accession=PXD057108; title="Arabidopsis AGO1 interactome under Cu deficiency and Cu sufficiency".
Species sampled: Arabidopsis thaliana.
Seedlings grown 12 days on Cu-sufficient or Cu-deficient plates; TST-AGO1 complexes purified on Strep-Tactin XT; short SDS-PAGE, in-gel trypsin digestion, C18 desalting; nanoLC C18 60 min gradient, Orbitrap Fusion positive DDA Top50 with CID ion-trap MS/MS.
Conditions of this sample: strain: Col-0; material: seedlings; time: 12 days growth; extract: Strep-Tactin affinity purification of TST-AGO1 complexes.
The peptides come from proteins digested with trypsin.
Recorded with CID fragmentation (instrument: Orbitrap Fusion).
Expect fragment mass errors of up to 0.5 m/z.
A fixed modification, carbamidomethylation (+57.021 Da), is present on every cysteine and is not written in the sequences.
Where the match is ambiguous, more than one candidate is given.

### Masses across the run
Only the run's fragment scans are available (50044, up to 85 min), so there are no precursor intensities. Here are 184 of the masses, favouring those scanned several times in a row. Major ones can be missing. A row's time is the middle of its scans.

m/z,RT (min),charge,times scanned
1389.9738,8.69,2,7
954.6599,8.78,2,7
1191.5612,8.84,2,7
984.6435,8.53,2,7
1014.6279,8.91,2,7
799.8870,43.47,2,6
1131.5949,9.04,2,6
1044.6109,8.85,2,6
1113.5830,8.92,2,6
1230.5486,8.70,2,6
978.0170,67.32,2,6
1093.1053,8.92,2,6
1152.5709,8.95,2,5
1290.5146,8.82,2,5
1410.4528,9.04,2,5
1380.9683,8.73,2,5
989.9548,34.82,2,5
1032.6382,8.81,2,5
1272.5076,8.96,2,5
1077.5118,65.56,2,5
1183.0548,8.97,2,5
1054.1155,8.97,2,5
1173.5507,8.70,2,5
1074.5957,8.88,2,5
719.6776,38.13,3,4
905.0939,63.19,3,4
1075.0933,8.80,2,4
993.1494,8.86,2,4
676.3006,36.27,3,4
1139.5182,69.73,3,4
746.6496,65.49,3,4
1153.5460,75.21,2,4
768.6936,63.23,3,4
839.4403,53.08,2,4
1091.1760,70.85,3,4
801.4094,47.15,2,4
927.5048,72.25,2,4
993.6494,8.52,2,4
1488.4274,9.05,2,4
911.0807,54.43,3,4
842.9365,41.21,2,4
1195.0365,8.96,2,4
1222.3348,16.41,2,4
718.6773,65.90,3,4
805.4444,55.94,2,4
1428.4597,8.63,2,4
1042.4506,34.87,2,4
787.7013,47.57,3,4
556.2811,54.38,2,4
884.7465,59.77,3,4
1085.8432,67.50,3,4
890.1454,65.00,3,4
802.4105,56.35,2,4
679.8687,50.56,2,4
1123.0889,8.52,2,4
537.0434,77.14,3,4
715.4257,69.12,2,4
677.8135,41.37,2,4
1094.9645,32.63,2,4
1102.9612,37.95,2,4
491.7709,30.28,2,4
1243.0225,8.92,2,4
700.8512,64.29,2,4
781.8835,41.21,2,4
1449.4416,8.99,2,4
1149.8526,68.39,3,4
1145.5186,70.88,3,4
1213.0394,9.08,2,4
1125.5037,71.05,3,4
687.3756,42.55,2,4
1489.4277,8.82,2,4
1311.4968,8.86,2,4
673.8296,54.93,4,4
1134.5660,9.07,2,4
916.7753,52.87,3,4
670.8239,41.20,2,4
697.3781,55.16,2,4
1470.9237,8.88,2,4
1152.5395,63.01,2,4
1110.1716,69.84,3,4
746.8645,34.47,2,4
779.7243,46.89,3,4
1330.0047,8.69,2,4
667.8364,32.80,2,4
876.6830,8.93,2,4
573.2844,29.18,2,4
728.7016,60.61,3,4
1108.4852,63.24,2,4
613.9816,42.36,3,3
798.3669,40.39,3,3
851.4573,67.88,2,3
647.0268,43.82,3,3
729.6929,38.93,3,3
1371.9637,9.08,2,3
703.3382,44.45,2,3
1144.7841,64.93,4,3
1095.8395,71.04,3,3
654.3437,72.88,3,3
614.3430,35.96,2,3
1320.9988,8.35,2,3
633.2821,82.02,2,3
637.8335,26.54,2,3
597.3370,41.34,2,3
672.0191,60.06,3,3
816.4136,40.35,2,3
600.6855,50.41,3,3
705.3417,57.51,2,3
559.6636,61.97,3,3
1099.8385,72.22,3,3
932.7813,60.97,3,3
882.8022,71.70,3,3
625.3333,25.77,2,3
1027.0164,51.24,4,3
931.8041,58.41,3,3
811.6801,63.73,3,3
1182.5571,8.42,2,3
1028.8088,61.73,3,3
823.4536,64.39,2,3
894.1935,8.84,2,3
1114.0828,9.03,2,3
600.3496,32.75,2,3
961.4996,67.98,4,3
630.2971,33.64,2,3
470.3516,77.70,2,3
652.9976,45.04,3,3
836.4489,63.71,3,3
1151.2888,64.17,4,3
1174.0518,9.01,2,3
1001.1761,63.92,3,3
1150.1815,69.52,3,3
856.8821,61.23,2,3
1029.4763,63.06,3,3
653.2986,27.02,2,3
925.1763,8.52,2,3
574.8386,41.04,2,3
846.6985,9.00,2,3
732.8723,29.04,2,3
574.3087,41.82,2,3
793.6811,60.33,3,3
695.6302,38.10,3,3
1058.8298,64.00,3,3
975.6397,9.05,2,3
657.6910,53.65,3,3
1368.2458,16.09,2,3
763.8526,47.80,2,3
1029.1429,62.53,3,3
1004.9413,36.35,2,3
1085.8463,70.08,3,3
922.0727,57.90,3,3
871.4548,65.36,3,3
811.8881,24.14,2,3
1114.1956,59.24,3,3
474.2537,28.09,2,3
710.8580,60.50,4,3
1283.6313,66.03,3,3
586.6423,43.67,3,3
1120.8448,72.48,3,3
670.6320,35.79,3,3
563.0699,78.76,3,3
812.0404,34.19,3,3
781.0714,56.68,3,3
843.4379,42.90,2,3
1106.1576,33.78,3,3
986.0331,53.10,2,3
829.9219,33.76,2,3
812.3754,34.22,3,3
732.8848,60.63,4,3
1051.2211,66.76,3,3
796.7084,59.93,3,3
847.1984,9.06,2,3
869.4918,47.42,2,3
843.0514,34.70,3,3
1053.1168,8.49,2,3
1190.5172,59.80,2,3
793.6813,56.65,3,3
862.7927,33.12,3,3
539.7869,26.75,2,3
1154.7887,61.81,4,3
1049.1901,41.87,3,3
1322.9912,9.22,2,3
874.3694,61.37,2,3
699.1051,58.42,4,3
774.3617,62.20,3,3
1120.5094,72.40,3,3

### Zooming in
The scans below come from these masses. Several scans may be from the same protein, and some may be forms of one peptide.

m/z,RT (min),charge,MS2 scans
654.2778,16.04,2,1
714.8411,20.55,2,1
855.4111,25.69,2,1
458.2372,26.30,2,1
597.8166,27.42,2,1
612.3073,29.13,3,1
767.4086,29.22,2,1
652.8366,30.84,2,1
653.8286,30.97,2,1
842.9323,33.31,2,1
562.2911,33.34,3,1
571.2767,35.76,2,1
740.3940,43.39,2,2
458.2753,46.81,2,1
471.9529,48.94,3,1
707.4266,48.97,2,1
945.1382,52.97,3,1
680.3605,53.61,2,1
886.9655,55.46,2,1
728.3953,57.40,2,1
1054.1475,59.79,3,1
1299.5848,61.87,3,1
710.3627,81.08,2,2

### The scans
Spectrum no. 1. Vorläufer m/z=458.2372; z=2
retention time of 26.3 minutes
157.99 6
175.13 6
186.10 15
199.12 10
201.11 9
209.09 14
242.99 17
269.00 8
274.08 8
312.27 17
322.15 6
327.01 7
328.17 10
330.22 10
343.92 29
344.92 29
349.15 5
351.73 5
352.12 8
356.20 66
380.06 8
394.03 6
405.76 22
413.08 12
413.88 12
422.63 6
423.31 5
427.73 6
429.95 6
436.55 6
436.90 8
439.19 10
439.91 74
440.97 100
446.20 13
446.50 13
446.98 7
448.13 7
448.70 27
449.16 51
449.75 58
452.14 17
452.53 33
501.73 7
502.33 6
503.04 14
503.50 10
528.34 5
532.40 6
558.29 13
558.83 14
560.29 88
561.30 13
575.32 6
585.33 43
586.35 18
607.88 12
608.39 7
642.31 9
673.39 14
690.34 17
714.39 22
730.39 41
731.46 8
Ion assignments:
m/z 175.13: y1+
m/z 274.08: y2+
m/z 446.20: y4+
m/z 560.29: y6+
m/z 673.39: y7+
m/z 730.39: y8+
m/z 186.10: b2+
m/z 356.20: b4+
m/z 642.31: b8+
m/z 452.14: b6-H2O+
m/z 328.17: a4+
m/z 449.16: precursor-H2O++
m/z 561.30: y6+ isotope
m/z 731.46: y8+ isotope
Possible peptides:
1. NAGLGGGDVR 99%
Protein: Nuclear pore complex protein NUP1 (NUP1, Q9CAF4)

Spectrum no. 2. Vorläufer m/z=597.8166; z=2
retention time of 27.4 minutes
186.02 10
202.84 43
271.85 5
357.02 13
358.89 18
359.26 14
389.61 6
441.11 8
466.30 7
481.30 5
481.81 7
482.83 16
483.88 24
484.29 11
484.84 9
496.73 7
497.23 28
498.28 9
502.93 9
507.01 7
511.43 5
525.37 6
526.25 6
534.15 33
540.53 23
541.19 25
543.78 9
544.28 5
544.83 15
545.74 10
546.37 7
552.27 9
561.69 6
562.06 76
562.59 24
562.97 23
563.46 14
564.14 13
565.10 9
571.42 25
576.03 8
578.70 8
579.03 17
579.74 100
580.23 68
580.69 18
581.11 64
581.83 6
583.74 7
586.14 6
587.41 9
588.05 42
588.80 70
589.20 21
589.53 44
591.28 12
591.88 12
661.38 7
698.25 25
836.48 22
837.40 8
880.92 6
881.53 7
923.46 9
Ion assignments:
m/z 497.23: y4+
m/z 836.48: y7+
m/z 358.89: b3+
m/z 698.25: b6+
m/z 923.46: b8+
m/z 552.27: b5-NH3+
m/z 588.80: precursor-H2O++
m/z 498.28: y4+ isotope
m/z 837.40: y7+ isotope
Possible peptides:
1. SRDPLEPQPR 80%
Protein: Kinesin-like protein KIN-14B (KIN14B, Q9FKP4), if the peptide is right

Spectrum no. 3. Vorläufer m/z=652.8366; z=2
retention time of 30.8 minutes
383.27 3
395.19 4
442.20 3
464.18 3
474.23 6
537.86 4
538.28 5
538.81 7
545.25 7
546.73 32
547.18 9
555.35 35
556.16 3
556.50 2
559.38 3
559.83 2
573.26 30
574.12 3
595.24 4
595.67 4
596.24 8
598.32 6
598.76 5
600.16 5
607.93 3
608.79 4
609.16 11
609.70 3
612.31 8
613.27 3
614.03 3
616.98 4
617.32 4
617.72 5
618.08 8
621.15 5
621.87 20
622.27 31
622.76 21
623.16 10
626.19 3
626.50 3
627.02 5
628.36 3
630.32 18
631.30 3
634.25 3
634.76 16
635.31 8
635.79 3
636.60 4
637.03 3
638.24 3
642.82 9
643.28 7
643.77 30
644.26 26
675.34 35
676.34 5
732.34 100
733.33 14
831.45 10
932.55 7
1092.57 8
Ion assignments:
m/z 675.34: y6+
m/z 732.34: y7+
m/z 831.45: y8+
m/z 932.55: y9+
m/z 1092.57: y10+
m/z 546.73: y10++
m/z 573.26: b5+
m/z 630.32: b6+
m/z 555.35: b5-H2O+
m/z 612.31: b6-H2O+
m/z 545.25: a5+
m/z 643.77: precursor-H2O++
m/z 556.16: b5-H2O+ isotope
m/z 574.12: b5+ isotope
m/z 613.27: b6-H2O+ isotope
m/z 631.30: b6+ isotope
m/z 676.34: y6+ isotope
m/z 733.33: y7+ isotope
Possible peptides:
1. IVCTVGPSTNTR 99%
Protein: Plastidial pyruvate kinase 2 (PKP2, Q9FLW9)

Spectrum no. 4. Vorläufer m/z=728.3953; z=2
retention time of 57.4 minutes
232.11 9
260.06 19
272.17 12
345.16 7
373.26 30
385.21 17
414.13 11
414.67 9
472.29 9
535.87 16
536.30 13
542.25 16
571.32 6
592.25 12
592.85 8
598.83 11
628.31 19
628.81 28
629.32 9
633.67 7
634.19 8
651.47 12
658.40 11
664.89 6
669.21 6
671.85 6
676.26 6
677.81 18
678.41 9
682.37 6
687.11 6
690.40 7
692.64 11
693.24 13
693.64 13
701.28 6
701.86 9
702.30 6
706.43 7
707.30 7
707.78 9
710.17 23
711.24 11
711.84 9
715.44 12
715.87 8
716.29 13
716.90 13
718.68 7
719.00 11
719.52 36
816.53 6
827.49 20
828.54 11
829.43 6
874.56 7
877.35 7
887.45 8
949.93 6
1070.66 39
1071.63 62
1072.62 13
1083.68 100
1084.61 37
Ion assignments:
m/z 385.21: y3+
m/z 472.29: y4+
m/z 816.53: y7+
m/z 887.45: y8+
m/z 1083.68: y10+
m/z 598.83: y11++
m/z 260.06: b2+
m/z 373.26: b3+
m/z 1071.63: b10+
m/z 232.11: a2+
m/z 345.16: a3+
m/z 719.52: precursor-H2O++
m/z 1072.62: b10+ isotope
m/z 1084.61: y10+ isotope
Possible peptides:
1. CVIPVAACISPIR 99%
Protein: Protein transport protein SEC23 B (SEC23B, Q8H0S3)

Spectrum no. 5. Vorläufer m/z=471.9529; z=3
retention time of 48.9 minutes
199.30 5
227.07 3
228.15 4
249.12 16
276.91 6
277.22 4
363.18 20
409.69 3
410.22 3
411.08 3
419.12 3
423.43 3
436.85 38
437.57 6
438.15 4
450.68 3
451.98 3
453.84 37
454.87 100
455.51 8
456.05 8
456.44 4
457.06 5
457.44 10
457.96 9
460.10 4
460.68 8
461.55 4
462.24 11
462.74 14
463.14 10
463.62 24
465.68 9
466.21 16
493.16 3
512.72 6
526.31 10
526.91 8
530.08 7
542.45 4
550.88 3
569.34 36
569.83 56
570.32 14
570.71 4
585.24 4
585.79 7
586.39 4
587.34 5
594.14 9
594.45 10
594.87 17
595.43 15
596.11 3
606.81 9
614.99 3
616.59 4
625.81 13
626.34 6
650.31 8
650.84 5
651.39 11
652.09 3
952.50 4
Ion assignments:
m/z 363.18: y3+
m/z 462.24: y4+
m/z 409.69: y7++
m/z 594.45: y10++
m/z 650.84: y11++
m/z 227.07: b2+
m/z 952.50: b8+
m/z 526.31: b9++
m/z 569.83: b10++
m/z 457.44: y8-H2O++
Possible peptides:
1. ILQQLDKLVSTR 99%
Protein: Nuclear pore complex protein NUP1 (NUP1, Q9CAF4)

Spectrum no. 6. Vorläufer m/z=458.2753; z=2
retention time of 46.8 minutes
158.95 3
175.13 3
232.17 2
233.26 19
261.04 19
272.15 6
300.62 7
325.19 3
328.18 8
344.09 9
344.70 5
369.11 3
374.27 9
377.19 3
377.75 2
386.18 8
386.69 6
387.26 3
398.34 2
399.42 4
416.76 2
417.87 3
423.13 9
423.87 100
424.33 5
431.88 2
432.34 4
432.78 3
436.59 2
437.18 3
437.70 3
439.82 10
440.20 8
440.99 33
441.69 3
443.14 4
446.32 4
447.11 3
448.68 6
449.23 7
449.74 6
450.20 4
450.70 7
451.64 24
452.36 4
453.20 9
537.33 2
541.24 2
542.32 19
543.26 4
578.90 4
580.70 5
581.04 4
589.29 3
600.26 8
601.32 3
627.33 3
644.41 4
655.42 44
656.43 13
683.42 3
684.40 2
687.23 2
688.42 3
Ion assignments:
m/z 175.13: y1+
m/z 272.15: y2+
m/z 542.32: y5+
m/z 655.42: y6+
m/z 261.04: b2+
m/z 374.27: b3+
m/z 644.41: b6+
m/z 627.33: b6-NH3+
m/z 233.26: a2+
m/z 543.26: y5+ isotope
m/z 656.43: y6+ isotope
Possible peptides:
1. LFLGNVPR 90%
Protein: RRM domain-containing protein (C24_LOCUS15513, A0A5S9XK88)

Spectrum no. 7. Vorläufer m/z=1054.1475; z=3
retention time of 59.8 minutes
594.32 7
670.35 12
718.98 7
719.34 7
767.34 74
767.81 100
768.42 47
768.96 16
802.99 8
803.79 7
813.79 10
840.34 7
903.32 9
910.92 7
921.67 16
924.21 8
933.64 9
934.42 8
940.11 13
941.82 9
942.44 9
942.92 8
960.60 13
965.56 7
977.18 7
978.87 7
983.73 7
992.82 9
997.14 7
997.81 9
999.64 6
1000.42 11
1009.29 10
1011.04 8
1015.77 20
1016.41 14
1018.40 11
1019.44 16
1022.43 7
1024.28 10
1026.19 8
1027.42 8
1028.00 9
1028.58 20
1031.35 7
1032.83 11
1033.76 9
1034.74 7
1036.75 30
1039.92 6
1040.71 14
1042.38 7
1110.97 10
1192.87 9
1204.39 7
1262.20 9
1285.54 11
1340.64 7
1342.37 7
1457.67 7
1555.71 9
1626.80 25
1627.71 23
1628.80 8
Ion assignments:
m/z 594.32: y6+
m/z 1000.42: y10+
m/z 670.35: y15++
m/z 718.98: y16++
m/z 767.81: y17++
m/z 802.99: y18++
m/z 910.92: y20++
m/z 1018.40: y22++
m/z 1110.97: y24++
m/z 1204.39: y26++
m/z 1285.54: y27++
m/z 1340.64: b12+
m/z 1024.28: b20++
Possible peptides:
1. AIYDQYGEEGLTSQ[Deamidated]APPPGAGGGFSDGGASFR 35%
Protein: J domain-containing protein (At3g08910, A0A384KN73), if the peptide is right

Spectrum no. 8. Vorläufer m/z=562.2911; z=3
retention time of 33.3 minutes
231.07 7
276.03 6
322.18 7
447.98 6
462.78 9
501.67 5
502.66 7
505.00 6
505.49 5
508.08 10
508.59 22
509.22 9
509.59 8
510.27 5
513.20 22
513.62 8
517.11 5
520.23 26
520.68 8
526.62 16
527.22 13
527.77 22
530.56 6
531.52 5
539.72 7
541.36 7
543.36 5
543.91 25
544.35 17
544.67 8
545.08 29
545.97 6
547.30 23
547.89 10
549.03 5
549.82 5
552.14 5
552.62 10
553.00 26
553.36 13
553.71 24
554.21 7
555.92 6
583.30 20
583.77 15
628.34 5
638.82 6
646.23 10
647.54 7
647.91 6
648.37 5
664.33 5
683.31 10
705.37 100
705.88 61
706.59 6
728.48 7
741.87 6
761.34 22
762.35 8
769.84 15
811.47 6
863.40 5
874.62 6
Ion assignments:
m/z 547.30: y5+
m/z 646.23: y6+
m/z 761.34: y7+
m/z 583.30: y10++
m/z 647.91: y11++
m/z 705.37: y12++
m/z 683.31: b5+
m/z 811.47: b6+
m/z 462.78: b7++
m/z 628.34: y6-H2O+
m/z 513.62: b13+++ or y13+++
m/z 520.23: b4+ or b8++
m/z 769.84: b13++ or y13++
m/z 762.35: y7+ isotope
Possible peptides:
1. FKDEYKIDVSQNAK 99%
Protein: Heat shock 70 kDa protein 15 (HSP70-15, F4HQD4) (or a close relative)

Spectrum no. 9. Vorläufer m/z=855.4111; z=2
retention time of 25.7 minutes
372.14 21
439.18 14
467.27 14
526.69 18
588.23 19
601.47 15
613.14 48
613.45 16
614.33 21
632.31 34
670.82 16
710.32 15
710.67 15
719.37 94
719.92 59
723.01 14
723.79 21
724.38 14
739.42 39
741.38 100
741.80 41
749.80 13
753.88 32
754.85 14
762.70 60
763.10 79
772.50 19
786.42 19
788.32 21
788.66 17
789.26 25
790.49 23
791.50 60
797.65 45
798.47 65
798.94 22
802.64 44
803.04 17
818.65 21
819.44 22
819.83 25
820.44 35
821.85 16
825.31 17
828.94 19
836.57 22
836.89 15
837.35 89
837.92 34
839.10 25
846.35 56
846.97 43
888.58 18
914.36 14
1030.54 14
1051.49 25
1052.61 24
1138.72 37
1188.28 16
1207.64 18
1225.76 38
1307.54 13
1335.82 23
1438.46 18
Ion assignments:
m/z 632.31: y5+
m/z 888.58: y7+
m/z 1051.49: y8+
m/z 1138.72: y9+
m/z 1225.76: y10+
m/z 613.45: y10++
m/z 670.82: y11++
m/z 719.37: y12++
m/z 763.10: y13++
m/z 1335.82: b12+
m/z 1207.64: y10-H2O+
m/z 467.27: b5-H2O+
m/z 846.35: precursor-H2O++
Possible peptides:
1. ANSPDSSYQKQEISR 99%
Protein: Nuclear pore complex protein NUP1 (NUP1, Q9CAF4)

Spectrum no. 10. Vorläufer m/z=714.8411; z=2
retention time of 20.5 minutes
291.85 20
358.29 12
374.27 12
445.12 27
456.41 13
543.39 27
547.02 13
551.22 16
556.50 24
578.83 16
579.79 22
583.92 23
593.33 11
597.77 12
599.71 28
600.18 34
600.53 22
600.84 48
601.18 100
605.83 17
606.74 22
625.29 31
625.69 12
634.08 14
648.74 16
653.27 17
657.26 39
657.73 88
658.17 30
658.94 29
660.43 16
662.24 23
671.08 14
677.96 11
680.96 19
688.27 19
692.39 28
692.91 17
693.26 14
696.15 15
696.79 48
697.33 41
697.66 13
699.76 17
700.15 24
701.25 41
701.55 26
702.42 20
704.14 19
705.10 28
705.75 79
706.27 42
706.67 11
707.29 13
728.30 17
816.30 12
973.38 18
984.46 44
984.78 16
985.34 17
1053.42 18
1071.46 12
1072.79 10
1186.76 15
Ion assignments:
m/z 456.41: y4+
m/z 543.39: y5+
m/z 701.25: y7+
m/z 816.30: y8+
m/z 984.46: y10+
m/z 1071.46: y11+
m/z 657.73: y13++
m/z 358.29: b4+
m/z 445.12: b5+
m/z 728.30: b8+
m/z 973.38: b11+
m/z 1053.42: b12-NH3+ or y11-H2O+
m/z 705.75: precursor-H2O++
Possible peptides:
1. GGKDSPADSASPSPR 99%
Protein: Guanylate-binding family protein (GBPL3, F4KG14)

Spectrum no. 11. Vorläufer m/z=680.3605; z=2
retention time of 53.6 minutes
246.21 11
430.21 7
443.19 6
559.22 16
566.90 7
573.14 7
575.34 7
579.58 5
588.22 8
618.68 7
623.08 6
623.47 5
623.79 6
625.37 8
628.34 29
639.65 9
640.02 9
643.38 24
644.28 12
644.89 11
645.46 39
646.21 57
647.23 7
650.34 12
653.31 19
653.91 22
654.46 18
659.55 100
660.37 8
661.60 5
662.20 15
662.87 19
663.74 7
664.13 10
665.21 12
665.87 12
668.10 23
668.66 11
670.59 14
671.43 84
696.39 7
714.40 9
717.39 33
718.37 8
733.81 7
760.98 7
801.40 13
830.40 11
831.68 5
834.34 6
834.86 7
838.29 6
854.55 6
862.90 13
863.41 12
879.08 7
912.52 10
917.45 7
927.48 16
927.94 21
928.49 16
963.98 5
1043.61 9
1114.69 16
Ion assignments:
m/z 430.21: y4+
m/z 643.38: y6+
m/z 588.22: b6+
m/z 717.39: b7+
m/z 912.52: b9-H2O+
m/z 1043.61: y10+ or b10+
m/z 671.43: precursor-H2O++
m/z 644.28: y6+ isotope
m/z 718.37: b7+ isotope
Possible peptides:
1. SQTSSPENVLLGK 65%
Protein: Uncharacterized protein At4g22160 (At4g22160, Q8L8L9), if the peptide is right

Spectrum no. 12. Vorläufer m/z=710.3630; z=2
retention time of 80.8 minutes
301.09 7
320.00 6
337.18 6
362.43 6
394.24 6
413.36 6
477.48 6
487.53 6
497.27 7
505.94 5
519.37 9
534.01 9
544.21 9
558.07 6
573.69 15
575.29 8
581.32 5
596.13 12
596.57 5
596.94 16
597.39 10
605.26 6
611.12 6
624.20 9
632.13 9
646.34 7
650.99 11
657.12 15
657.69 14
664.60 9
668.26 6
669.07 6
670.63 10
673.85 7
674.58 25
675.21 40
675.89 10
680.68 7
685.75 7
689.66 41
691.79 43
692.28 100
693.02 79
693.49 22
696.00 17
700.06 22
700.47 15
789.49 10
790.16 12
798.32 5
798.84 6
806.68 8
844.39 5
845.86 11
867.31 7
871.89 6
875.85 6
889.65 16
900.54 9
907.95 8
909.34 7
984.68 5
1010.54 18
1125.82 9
Ion assignments: no assignments
Possible peptides: no peptide assigned

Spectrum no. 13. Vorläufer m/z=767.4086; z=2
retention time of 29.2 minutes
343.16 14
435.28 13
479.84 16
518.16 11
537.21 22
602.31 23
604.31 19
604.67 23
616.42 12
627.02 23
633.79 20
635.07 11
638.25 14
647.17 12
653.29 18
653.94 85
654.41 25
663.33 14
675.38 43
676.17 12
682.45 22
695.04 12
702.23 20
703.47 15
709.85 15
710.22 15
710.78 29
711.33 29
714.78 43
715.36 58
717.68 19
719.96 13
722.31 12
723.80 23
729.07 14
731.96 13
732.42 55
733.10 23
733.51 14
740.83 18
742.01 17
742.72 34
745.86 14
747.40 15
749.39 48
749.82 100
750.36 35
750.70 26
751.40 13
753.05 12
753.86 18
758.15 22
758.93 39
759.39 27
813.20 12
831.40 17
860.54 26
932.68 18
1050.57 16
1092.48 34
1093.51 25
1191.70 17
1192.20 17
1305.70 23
Against scan 3, the neutral mass is about 229.14 Da heavier. The peaks in common include scan 3's y6+, y7+, y8+, y9+ and y10+.
Ion assignments:
m/z 675.38: y6+
m/z 732.42: y7+
m/z 831.40: y8+
m/z 932.68: y9+
m/z 1092.48: y10+
m/z 1191.70: y11+
m/z 343.16: b3+
m/z 602.31: b5+
m/z 1093.51: y10+ isotope
Possible peptides:
1. TKIVCTVGPSTNTR 99%
Protein: Plastidial pyruvate kinase 2 (PKP2, Q9FLW9)

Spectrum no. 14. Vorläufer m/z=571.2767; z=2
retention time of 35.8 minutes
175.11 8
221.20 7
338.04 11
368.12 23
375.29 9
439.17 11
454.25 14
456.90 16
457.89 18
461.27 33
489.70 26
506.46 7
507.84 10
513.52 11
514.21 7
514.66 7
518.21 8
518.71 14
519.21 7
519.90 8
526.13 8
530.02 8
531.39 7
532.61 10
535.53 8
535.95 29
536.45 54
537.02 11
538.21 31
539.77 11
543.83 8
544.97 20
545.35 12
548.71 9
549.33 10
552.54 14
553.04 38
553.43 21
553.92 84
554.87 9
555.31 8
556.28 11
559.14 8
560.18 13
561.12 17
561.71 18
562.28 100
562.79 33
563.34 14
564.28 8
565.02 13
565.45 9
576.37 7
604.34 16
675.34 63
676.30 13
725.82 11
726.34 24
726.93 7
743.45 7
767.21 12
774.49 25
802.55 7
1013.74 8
Ion assignments:
m/z 175.11: y1+
m/z 375.29: y3+
m/z 538.21: y4+
m/z 675.34: y5+
m/z 774.49: y6+
m/z 461.27: y7++
m/z 489.70: y8++
m/z 221.20: b2+
m/z 368.12: b3+
m/z 604.34: b5+
m/z 767.21: b6+
m/z 576.37: a5+
m/z 562.28: precursor-H2O++
m/z 676.30: y5+ isotope
Possible peptides:
1. YGFVHYAER 99%
Protein: RRM domain-containing protein (C24_LOCUS15513, A0A5S9XK88)

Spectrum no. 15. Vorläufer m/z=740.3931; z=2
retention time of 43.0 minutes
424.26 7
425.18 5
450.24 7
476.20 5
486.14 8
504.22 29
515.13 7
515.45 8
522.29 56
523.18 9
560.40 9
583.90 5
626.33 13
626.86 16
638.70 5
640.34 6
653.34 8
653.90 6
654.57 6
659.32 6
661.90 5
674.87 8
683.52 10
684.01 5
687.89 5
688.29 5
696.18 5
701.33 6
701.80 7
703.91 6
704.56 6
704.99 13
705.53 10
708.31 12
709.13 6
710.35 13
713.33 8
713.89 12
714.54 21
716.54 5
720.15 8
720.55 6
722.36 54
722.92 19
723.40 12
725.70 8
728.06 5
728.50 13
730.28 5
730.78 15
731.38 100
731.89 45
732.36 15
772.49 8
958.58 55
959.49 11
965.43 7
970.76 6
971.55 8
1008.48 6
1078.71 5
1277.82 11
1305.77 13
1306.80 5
Ion assignments: no assignments
Possible peptides: unidentified

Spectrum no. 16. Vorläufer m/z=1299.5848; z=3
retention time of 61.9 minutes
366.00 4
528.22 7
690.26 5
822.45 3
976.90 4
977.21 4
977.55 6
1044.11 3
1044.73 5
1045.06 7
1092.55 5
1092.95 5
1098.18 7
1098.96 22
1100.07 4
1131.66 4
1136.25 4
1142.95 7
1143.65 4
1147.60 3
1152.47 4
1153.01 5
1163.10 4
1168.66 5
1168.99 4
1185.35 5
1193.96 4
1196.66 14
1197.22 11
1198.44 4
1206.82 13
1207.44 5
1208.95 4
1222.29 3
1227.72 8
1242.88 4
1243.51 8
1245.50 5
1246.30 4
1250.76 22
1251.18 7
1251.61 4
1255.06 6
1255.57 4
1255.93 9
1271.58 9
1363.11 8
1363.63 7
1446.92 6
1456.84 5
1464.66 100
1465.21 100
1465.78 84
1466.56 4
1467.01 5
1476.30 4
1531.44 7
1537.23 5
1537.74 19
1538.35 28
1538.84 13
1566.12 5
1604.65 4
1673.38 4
Ion assignments:
m/z 690.26: y6+
m/z 1098.18: y21++
m/z 1185.35: y23++
m/z 1250.76: y24++
m/z 1538.35: y30++
m/z 1227.72: y36+++
m/z 822.45: b8+
m/z 1196.66: b12+
m/z 1363.63: b28++
m/z 1152.47: b24-H2O++
m/z 1245.50: b26-H2O++
Possible peptides:
1. SETESNSSSGTESNMSSDSTTSAGVSAM[Oxidation]IRVLSDSLLR 25%
2. TDTNDGFIDTYGHVTSHGNDDNGGFPEQQGLSYIPK 5%
The fragments do not clearly separate these candidates.
Protein: Uncharacterized protein At4g22160 (At4g22160, Q8L8L9), if the peptide is right

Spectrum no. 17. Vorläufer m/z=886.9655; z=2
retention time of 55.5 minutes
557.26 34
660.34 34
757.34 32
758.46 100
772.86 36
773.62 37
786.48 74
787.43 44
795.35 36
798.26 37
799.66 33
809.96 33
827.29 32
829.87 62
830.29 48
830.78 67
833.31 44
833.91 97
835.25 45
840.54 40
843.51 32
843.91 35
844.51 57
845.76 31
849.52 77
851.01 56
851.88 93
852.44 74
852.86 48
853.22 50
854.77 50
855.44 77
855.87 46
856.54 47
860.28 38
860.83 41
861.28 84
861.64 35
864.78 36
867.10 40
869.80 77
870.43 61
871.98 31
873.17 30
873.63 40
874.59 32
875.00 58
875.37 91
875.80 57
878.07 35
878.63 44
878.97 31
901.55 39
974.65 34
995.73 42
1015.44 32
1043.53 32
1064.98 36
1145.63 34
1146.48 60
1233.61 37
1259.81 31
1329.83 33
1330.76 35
Ion assignments:
m/z 557.26: y5+
m/z 786.48: y7+
m/z 901.55: y8+
m/z 1145.63: y10+
m/z 1329.83: y12+
m/z 878.07: precursor-H2O++
m/z 787.43: y7+ isotope
m/z 1330.76: y12+ isotope
Possible peptides:
1. DNTIAIMLDTKGPEVR 90%
Protein: Plastidial pyruvate kinase 2 (PKP2, Q9FLW9)

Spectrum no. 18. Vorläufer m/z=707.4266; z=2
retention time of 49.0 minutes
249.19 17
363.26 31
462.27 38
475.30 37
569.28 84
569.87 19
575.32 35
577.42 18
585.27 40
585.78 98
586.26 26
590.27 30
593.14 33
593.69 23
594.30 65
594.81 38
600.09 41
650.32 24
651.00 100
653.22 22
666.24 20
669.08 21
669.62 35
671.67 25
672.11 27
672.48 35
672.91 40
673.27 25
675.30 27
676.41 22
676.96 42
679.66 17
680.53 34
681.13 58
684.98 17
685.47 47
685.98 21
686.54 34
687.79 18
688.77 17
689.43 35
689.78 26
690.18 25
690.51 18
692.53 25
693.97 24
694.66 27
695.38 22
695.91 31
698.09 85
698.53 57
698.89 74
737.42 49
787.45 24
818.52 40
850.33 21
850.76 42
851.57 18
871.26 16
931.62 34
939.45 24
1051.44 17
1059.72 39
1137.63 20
Same neutral mass as scan 5, at another charge and at about the same time. Shared peaks include scan 5's b10++, y3+, y4+, y10++ and y11++.
Ion assignments:
m/z 363.26: y3+
m/z 462.27: y4+
m/z 575.32: y5+
m/z 818.52: y7+
m/z 931.62: y8+
m/z 1059.72: y9+
m/z 594.30: y10++
m/z 651.00: y11++
m/z 569.87: b10++
m/z 698.53: precursor-H2O++
Possible peptides:
1. ILQQLDKLVSTR 99%
Protein: Nuclear pore complex protein NUP1 (NUP1, Q9CAF4)

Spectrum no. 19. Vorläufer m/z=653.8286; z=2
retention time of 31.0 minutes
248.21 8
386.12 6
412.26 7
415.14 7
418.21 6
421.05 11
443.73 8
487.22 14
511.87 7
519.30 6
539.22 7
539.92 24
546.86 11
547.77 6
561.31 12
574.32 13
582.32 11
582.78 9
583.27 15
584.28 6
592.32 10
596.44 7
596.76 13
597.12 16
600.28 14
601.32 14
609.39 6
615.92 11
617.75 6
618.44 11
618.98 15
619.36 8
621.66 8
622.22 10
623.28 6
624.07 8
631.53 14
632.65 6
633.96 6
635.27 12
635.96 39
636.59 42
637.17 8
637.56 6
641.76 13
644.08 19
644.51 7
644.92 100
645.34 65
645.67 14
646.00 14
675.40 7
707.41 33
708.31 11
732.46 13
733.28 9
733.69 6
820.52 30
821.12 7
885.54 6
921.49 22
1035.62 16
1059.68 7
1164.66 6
Ion assignments:
m/z 248.21: y2+
m/z 418.21: y4+
m/z 592.32: y6+
m/z 707.41: y7+
m/z 820.52: y8+
m/z 921.49: y9+
m/z 1035.62: y10+
m/z 1164.66: y11+
m/z 582.78: y11++
m/z 618.44: y12++
m/z 386.12: b4+
m/z 487.22: b5+
m/z 600.28: b6+
m/z 609.39: y12-H2O++
m/z 582.32: b6-H2O+
m/z 583.27: b6-NH3+
m/z 644.92: precursor-H2O++
m/z 584.28: b6-NH3+ isotope
m/z 708.31: y7+ isotope
Possible peptides:
1. AAENTLDSSAVTK 99%
Protein: Kinesin-like protein KIN-14B (KIN14B, Q9FKP4)

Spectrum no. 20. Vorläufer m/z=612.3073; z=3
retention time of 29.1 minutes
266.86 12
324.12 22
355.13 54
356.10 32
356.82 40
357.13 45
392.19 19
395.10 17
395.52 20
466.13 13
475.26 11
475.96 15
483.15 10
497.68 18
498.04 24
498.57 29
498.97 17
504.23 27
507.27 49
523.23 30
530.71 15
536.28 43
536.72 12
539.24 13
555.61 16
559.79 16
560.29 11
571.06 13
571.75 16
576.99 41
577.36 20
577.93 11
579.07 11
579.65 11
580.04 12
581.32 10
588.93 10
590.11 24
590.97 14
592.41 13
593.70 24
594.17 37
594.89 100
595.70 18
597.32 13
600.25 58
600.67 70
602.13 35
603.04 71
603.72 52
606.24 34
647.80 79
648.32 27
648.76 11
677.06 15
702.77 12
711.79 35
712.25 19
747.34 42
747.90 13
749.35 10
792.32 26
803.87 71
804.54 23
Ion assignments:
m/z 392.19: y4+
m/z 507.27: y5+
m/z 606.24: y6+
m/z 792.32: y8+
m/z 475.96: y10++
m/z 647.80: y13++
m/z 711.79: y14++
m/z 747.34: y15++
m/z 803.87: y16++
m/z 536.28: y16+++
m/z 580.04: b11++
m/z 324.12: b3-H2O+
m/z 523.23: b5-H2O+
Possible peptides:
1. EVLAQSEKTGDAVDGTSK 99%
Protein: Nuclear pore complex protein NUP1 (NUP1, Q9CAF4)

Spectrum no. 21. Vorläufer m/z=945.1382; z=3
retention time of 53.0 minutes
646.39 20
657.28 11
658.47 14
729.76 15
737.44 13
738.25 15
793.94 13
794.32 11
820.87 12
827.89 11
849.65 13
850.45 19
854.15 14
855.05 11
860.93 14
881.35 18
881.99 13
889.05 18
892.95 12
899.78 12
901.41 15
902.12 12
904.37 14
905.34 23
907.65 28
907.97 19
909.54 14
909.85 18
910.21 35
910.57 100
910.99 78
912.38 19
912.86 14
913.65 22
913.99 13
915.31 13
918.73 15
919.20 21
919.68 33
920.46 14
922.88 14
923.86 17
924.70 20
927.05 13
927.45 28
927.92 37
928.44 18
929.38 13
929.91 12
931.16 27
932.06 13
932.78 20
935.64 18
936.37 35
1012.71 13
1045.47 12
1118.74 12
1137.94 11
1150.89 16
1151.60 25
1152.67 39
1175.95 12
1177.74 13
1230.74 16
Ion assignments: no assignments
Possible peptides: unknown

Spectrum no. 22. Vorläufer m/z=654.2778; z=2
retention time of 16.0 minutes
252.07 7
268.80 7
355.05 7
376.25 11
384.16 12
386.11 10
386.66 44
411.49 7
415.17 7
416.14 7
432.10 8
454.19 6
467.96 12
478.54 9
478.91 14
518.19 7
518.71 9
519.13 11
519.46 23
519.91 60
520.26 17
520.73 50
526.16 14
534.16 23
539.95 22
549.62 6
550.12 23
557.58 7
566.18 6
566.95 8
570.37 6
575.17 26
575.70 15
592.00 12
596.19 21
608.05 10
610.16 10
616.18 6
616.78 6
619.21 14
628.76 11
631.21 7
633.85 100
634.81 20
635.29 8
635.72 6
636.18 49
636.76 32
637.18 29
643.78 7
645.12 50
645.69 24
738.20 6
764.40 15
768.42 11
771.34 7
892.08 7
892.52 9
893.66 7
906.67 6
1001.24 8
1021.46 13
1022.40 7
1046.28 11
Ion assignments:
m/z 376.25: y3+
m/z 534.16: y5+
m/z 764.40: y7+
m/z 892.52: y8+
m/z 1021.46: y9+
m/z 416.14: b4+
m/z 1046.28: b10+
m/z 526.16: b5-H2O+
m/z 645.12: precursor-H2O++
m/z 1022.40: y9+ isotope
Possible peptides:
1. ASQEQDDSANSR 99%
Protein: ER membrane protein complex subunit 4 (AT9943_LOCUS18832, A0A7G2F9S3)

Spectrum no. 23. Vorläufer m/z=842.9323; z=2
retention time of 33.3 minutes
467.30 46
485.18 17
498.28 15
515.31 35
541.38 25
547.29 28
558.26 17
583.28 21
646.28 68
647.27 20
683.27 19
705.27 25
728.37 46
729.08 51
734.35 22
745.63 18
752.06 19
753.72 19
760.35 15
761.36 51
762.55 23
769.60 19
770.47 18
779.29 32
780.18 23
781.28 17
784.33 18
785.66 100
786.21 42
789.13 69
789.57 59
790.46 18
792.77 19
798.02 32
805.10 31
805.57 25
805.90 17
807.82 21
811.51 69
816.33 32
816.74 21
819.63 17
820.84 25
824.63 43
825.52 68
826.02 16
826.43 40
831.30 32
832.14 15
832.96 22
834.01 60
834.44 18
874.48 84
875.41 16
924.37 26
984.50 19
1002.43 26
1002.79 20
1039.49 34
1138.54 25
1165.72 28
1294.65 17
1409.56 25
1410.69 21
The same neutral mass as scan 8, in a different charge state and at about the same time. Shared peaks include scan 8's b5+, b6+, y5+, y6+, y7+, y10++ and y12++.
Ion assignments:
m/z 547.29: y5+
m/z 646.28: y6+
m/z 761.36: y7+
m/z 874.48: y8+
m/z 1002.43: y9+
m/z 1165.72: y10+
m/z 583.28: y10++
m/z 1294.65: y11+
m/z 1409.56: y12+
m/z 705.27: y12++
m/z 769.60: y13++
m/z 683.27: b5+
m/z 811.51: b6+
m/z 924.37: b7+
m/z 1039.49: b8+
m/z 1138.54: b9+
m/z 734.35: b12++
m/z 984.50: y9-H2O+
m/z 834.01: precursor-H2O++
m/z 647.27: y6+ isotope
m/z 762.55: y7+ isotope
m/z 875.41: y8+ isotope
m/z 1410.69: y12+ isotope
Possible peptides:
1. FKDEYKIDVSQNAK 99%
Protein: Heat shock 70 kDa protein 15 (HSP70-15, F4HQD4) (or a close relative)

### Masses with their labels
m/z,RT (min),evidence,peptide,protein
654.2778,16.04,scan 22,ASQEQDDSANSR,ER membrane protein complex subunit 4 (A0A7G2F9S3)
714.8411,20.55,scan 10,GGKDSPADSASPSPR,GBPL3
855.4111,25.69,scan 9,ANSPDSSYQKQEISR,NUP1
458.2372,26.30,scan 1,NAGLGGGDVR,NUP1
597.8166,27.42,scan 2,SRDPLEPQPR (uncertain),"KIN14B, if the peptide is right"
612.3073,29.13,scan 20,EVLAQSEKTGDAVDGTSK,NUP1
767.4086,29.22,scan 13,TKIVCTVGPSTNTR,PKP2
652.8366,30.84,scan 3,IVCTVGPSTNTR,PKP2
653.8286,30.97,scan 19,AAENTLDSSAVTK,KIN14B
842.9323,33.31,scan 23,FKDEYKIDVSQNAK,HSP70-15 (or a close relative)
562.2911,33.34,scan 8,FKDEYKIDVSQNAK,HSP70-15 (or a close relative)
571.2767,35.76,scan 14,YGFVHYAER,RRM domain-containing protein (A0A5S9XK88)
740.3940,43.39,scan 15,not assigned,-
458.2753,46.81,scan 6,LFLGNVPR,RRM domain-containing protein (A0A5S9XK88)
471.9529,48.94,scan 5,ILQQLDKLVSTR,NUP1
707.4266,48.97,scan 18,ILQQLDKLVSTR,NUP1
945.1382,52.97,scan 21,not assigned,-
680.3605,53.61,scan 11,SQTSSPENVLLGK (uncertain),"At4g22160, if the peptide is right"
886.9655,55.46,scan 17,DNTIAIMLDTKGPEVR,PKP2
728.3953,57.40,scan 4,CVIPVAACISPIR,SEC23B
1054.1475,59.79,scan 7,AIYDQYGEEGLTSQ[Deamidated]APPPGAGGGFSDGGASFR (only a guess),"J domain-containing protein (A0A384KN73), if the peptide is right"
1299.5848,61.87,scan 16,SETESNSSSGTESNMSSDSTTSAGVSAM[Oxidation]IRVLSDSLLR (only a guess),"At4g22160, if the peptide is right"
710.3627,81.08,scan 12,not assigned,-

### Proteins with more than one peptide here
- Scans 1, 5, 9, 18 and 20: 4 peptides of Nuclear pore complex protein NUP1 (NUP1, Q9CAF4). These scans cover residues 45-54, 427-438, 475-489 and 495-512 of its 1309 residues.
- Scans 3, 13 and 17: 3 peptides of Plastidial pyruvate kinase 2 (PKP2, Q9FLW9). These scans cover residues 112-125 and 167-182 of its 579 residues.
- Scans 6 and 14: 2 peptides of RRM domain-containing protein (C24_LOCUS15513, A0A5S9XK88). These scans cover residues 175-182 and 312-320 of its 472 residues.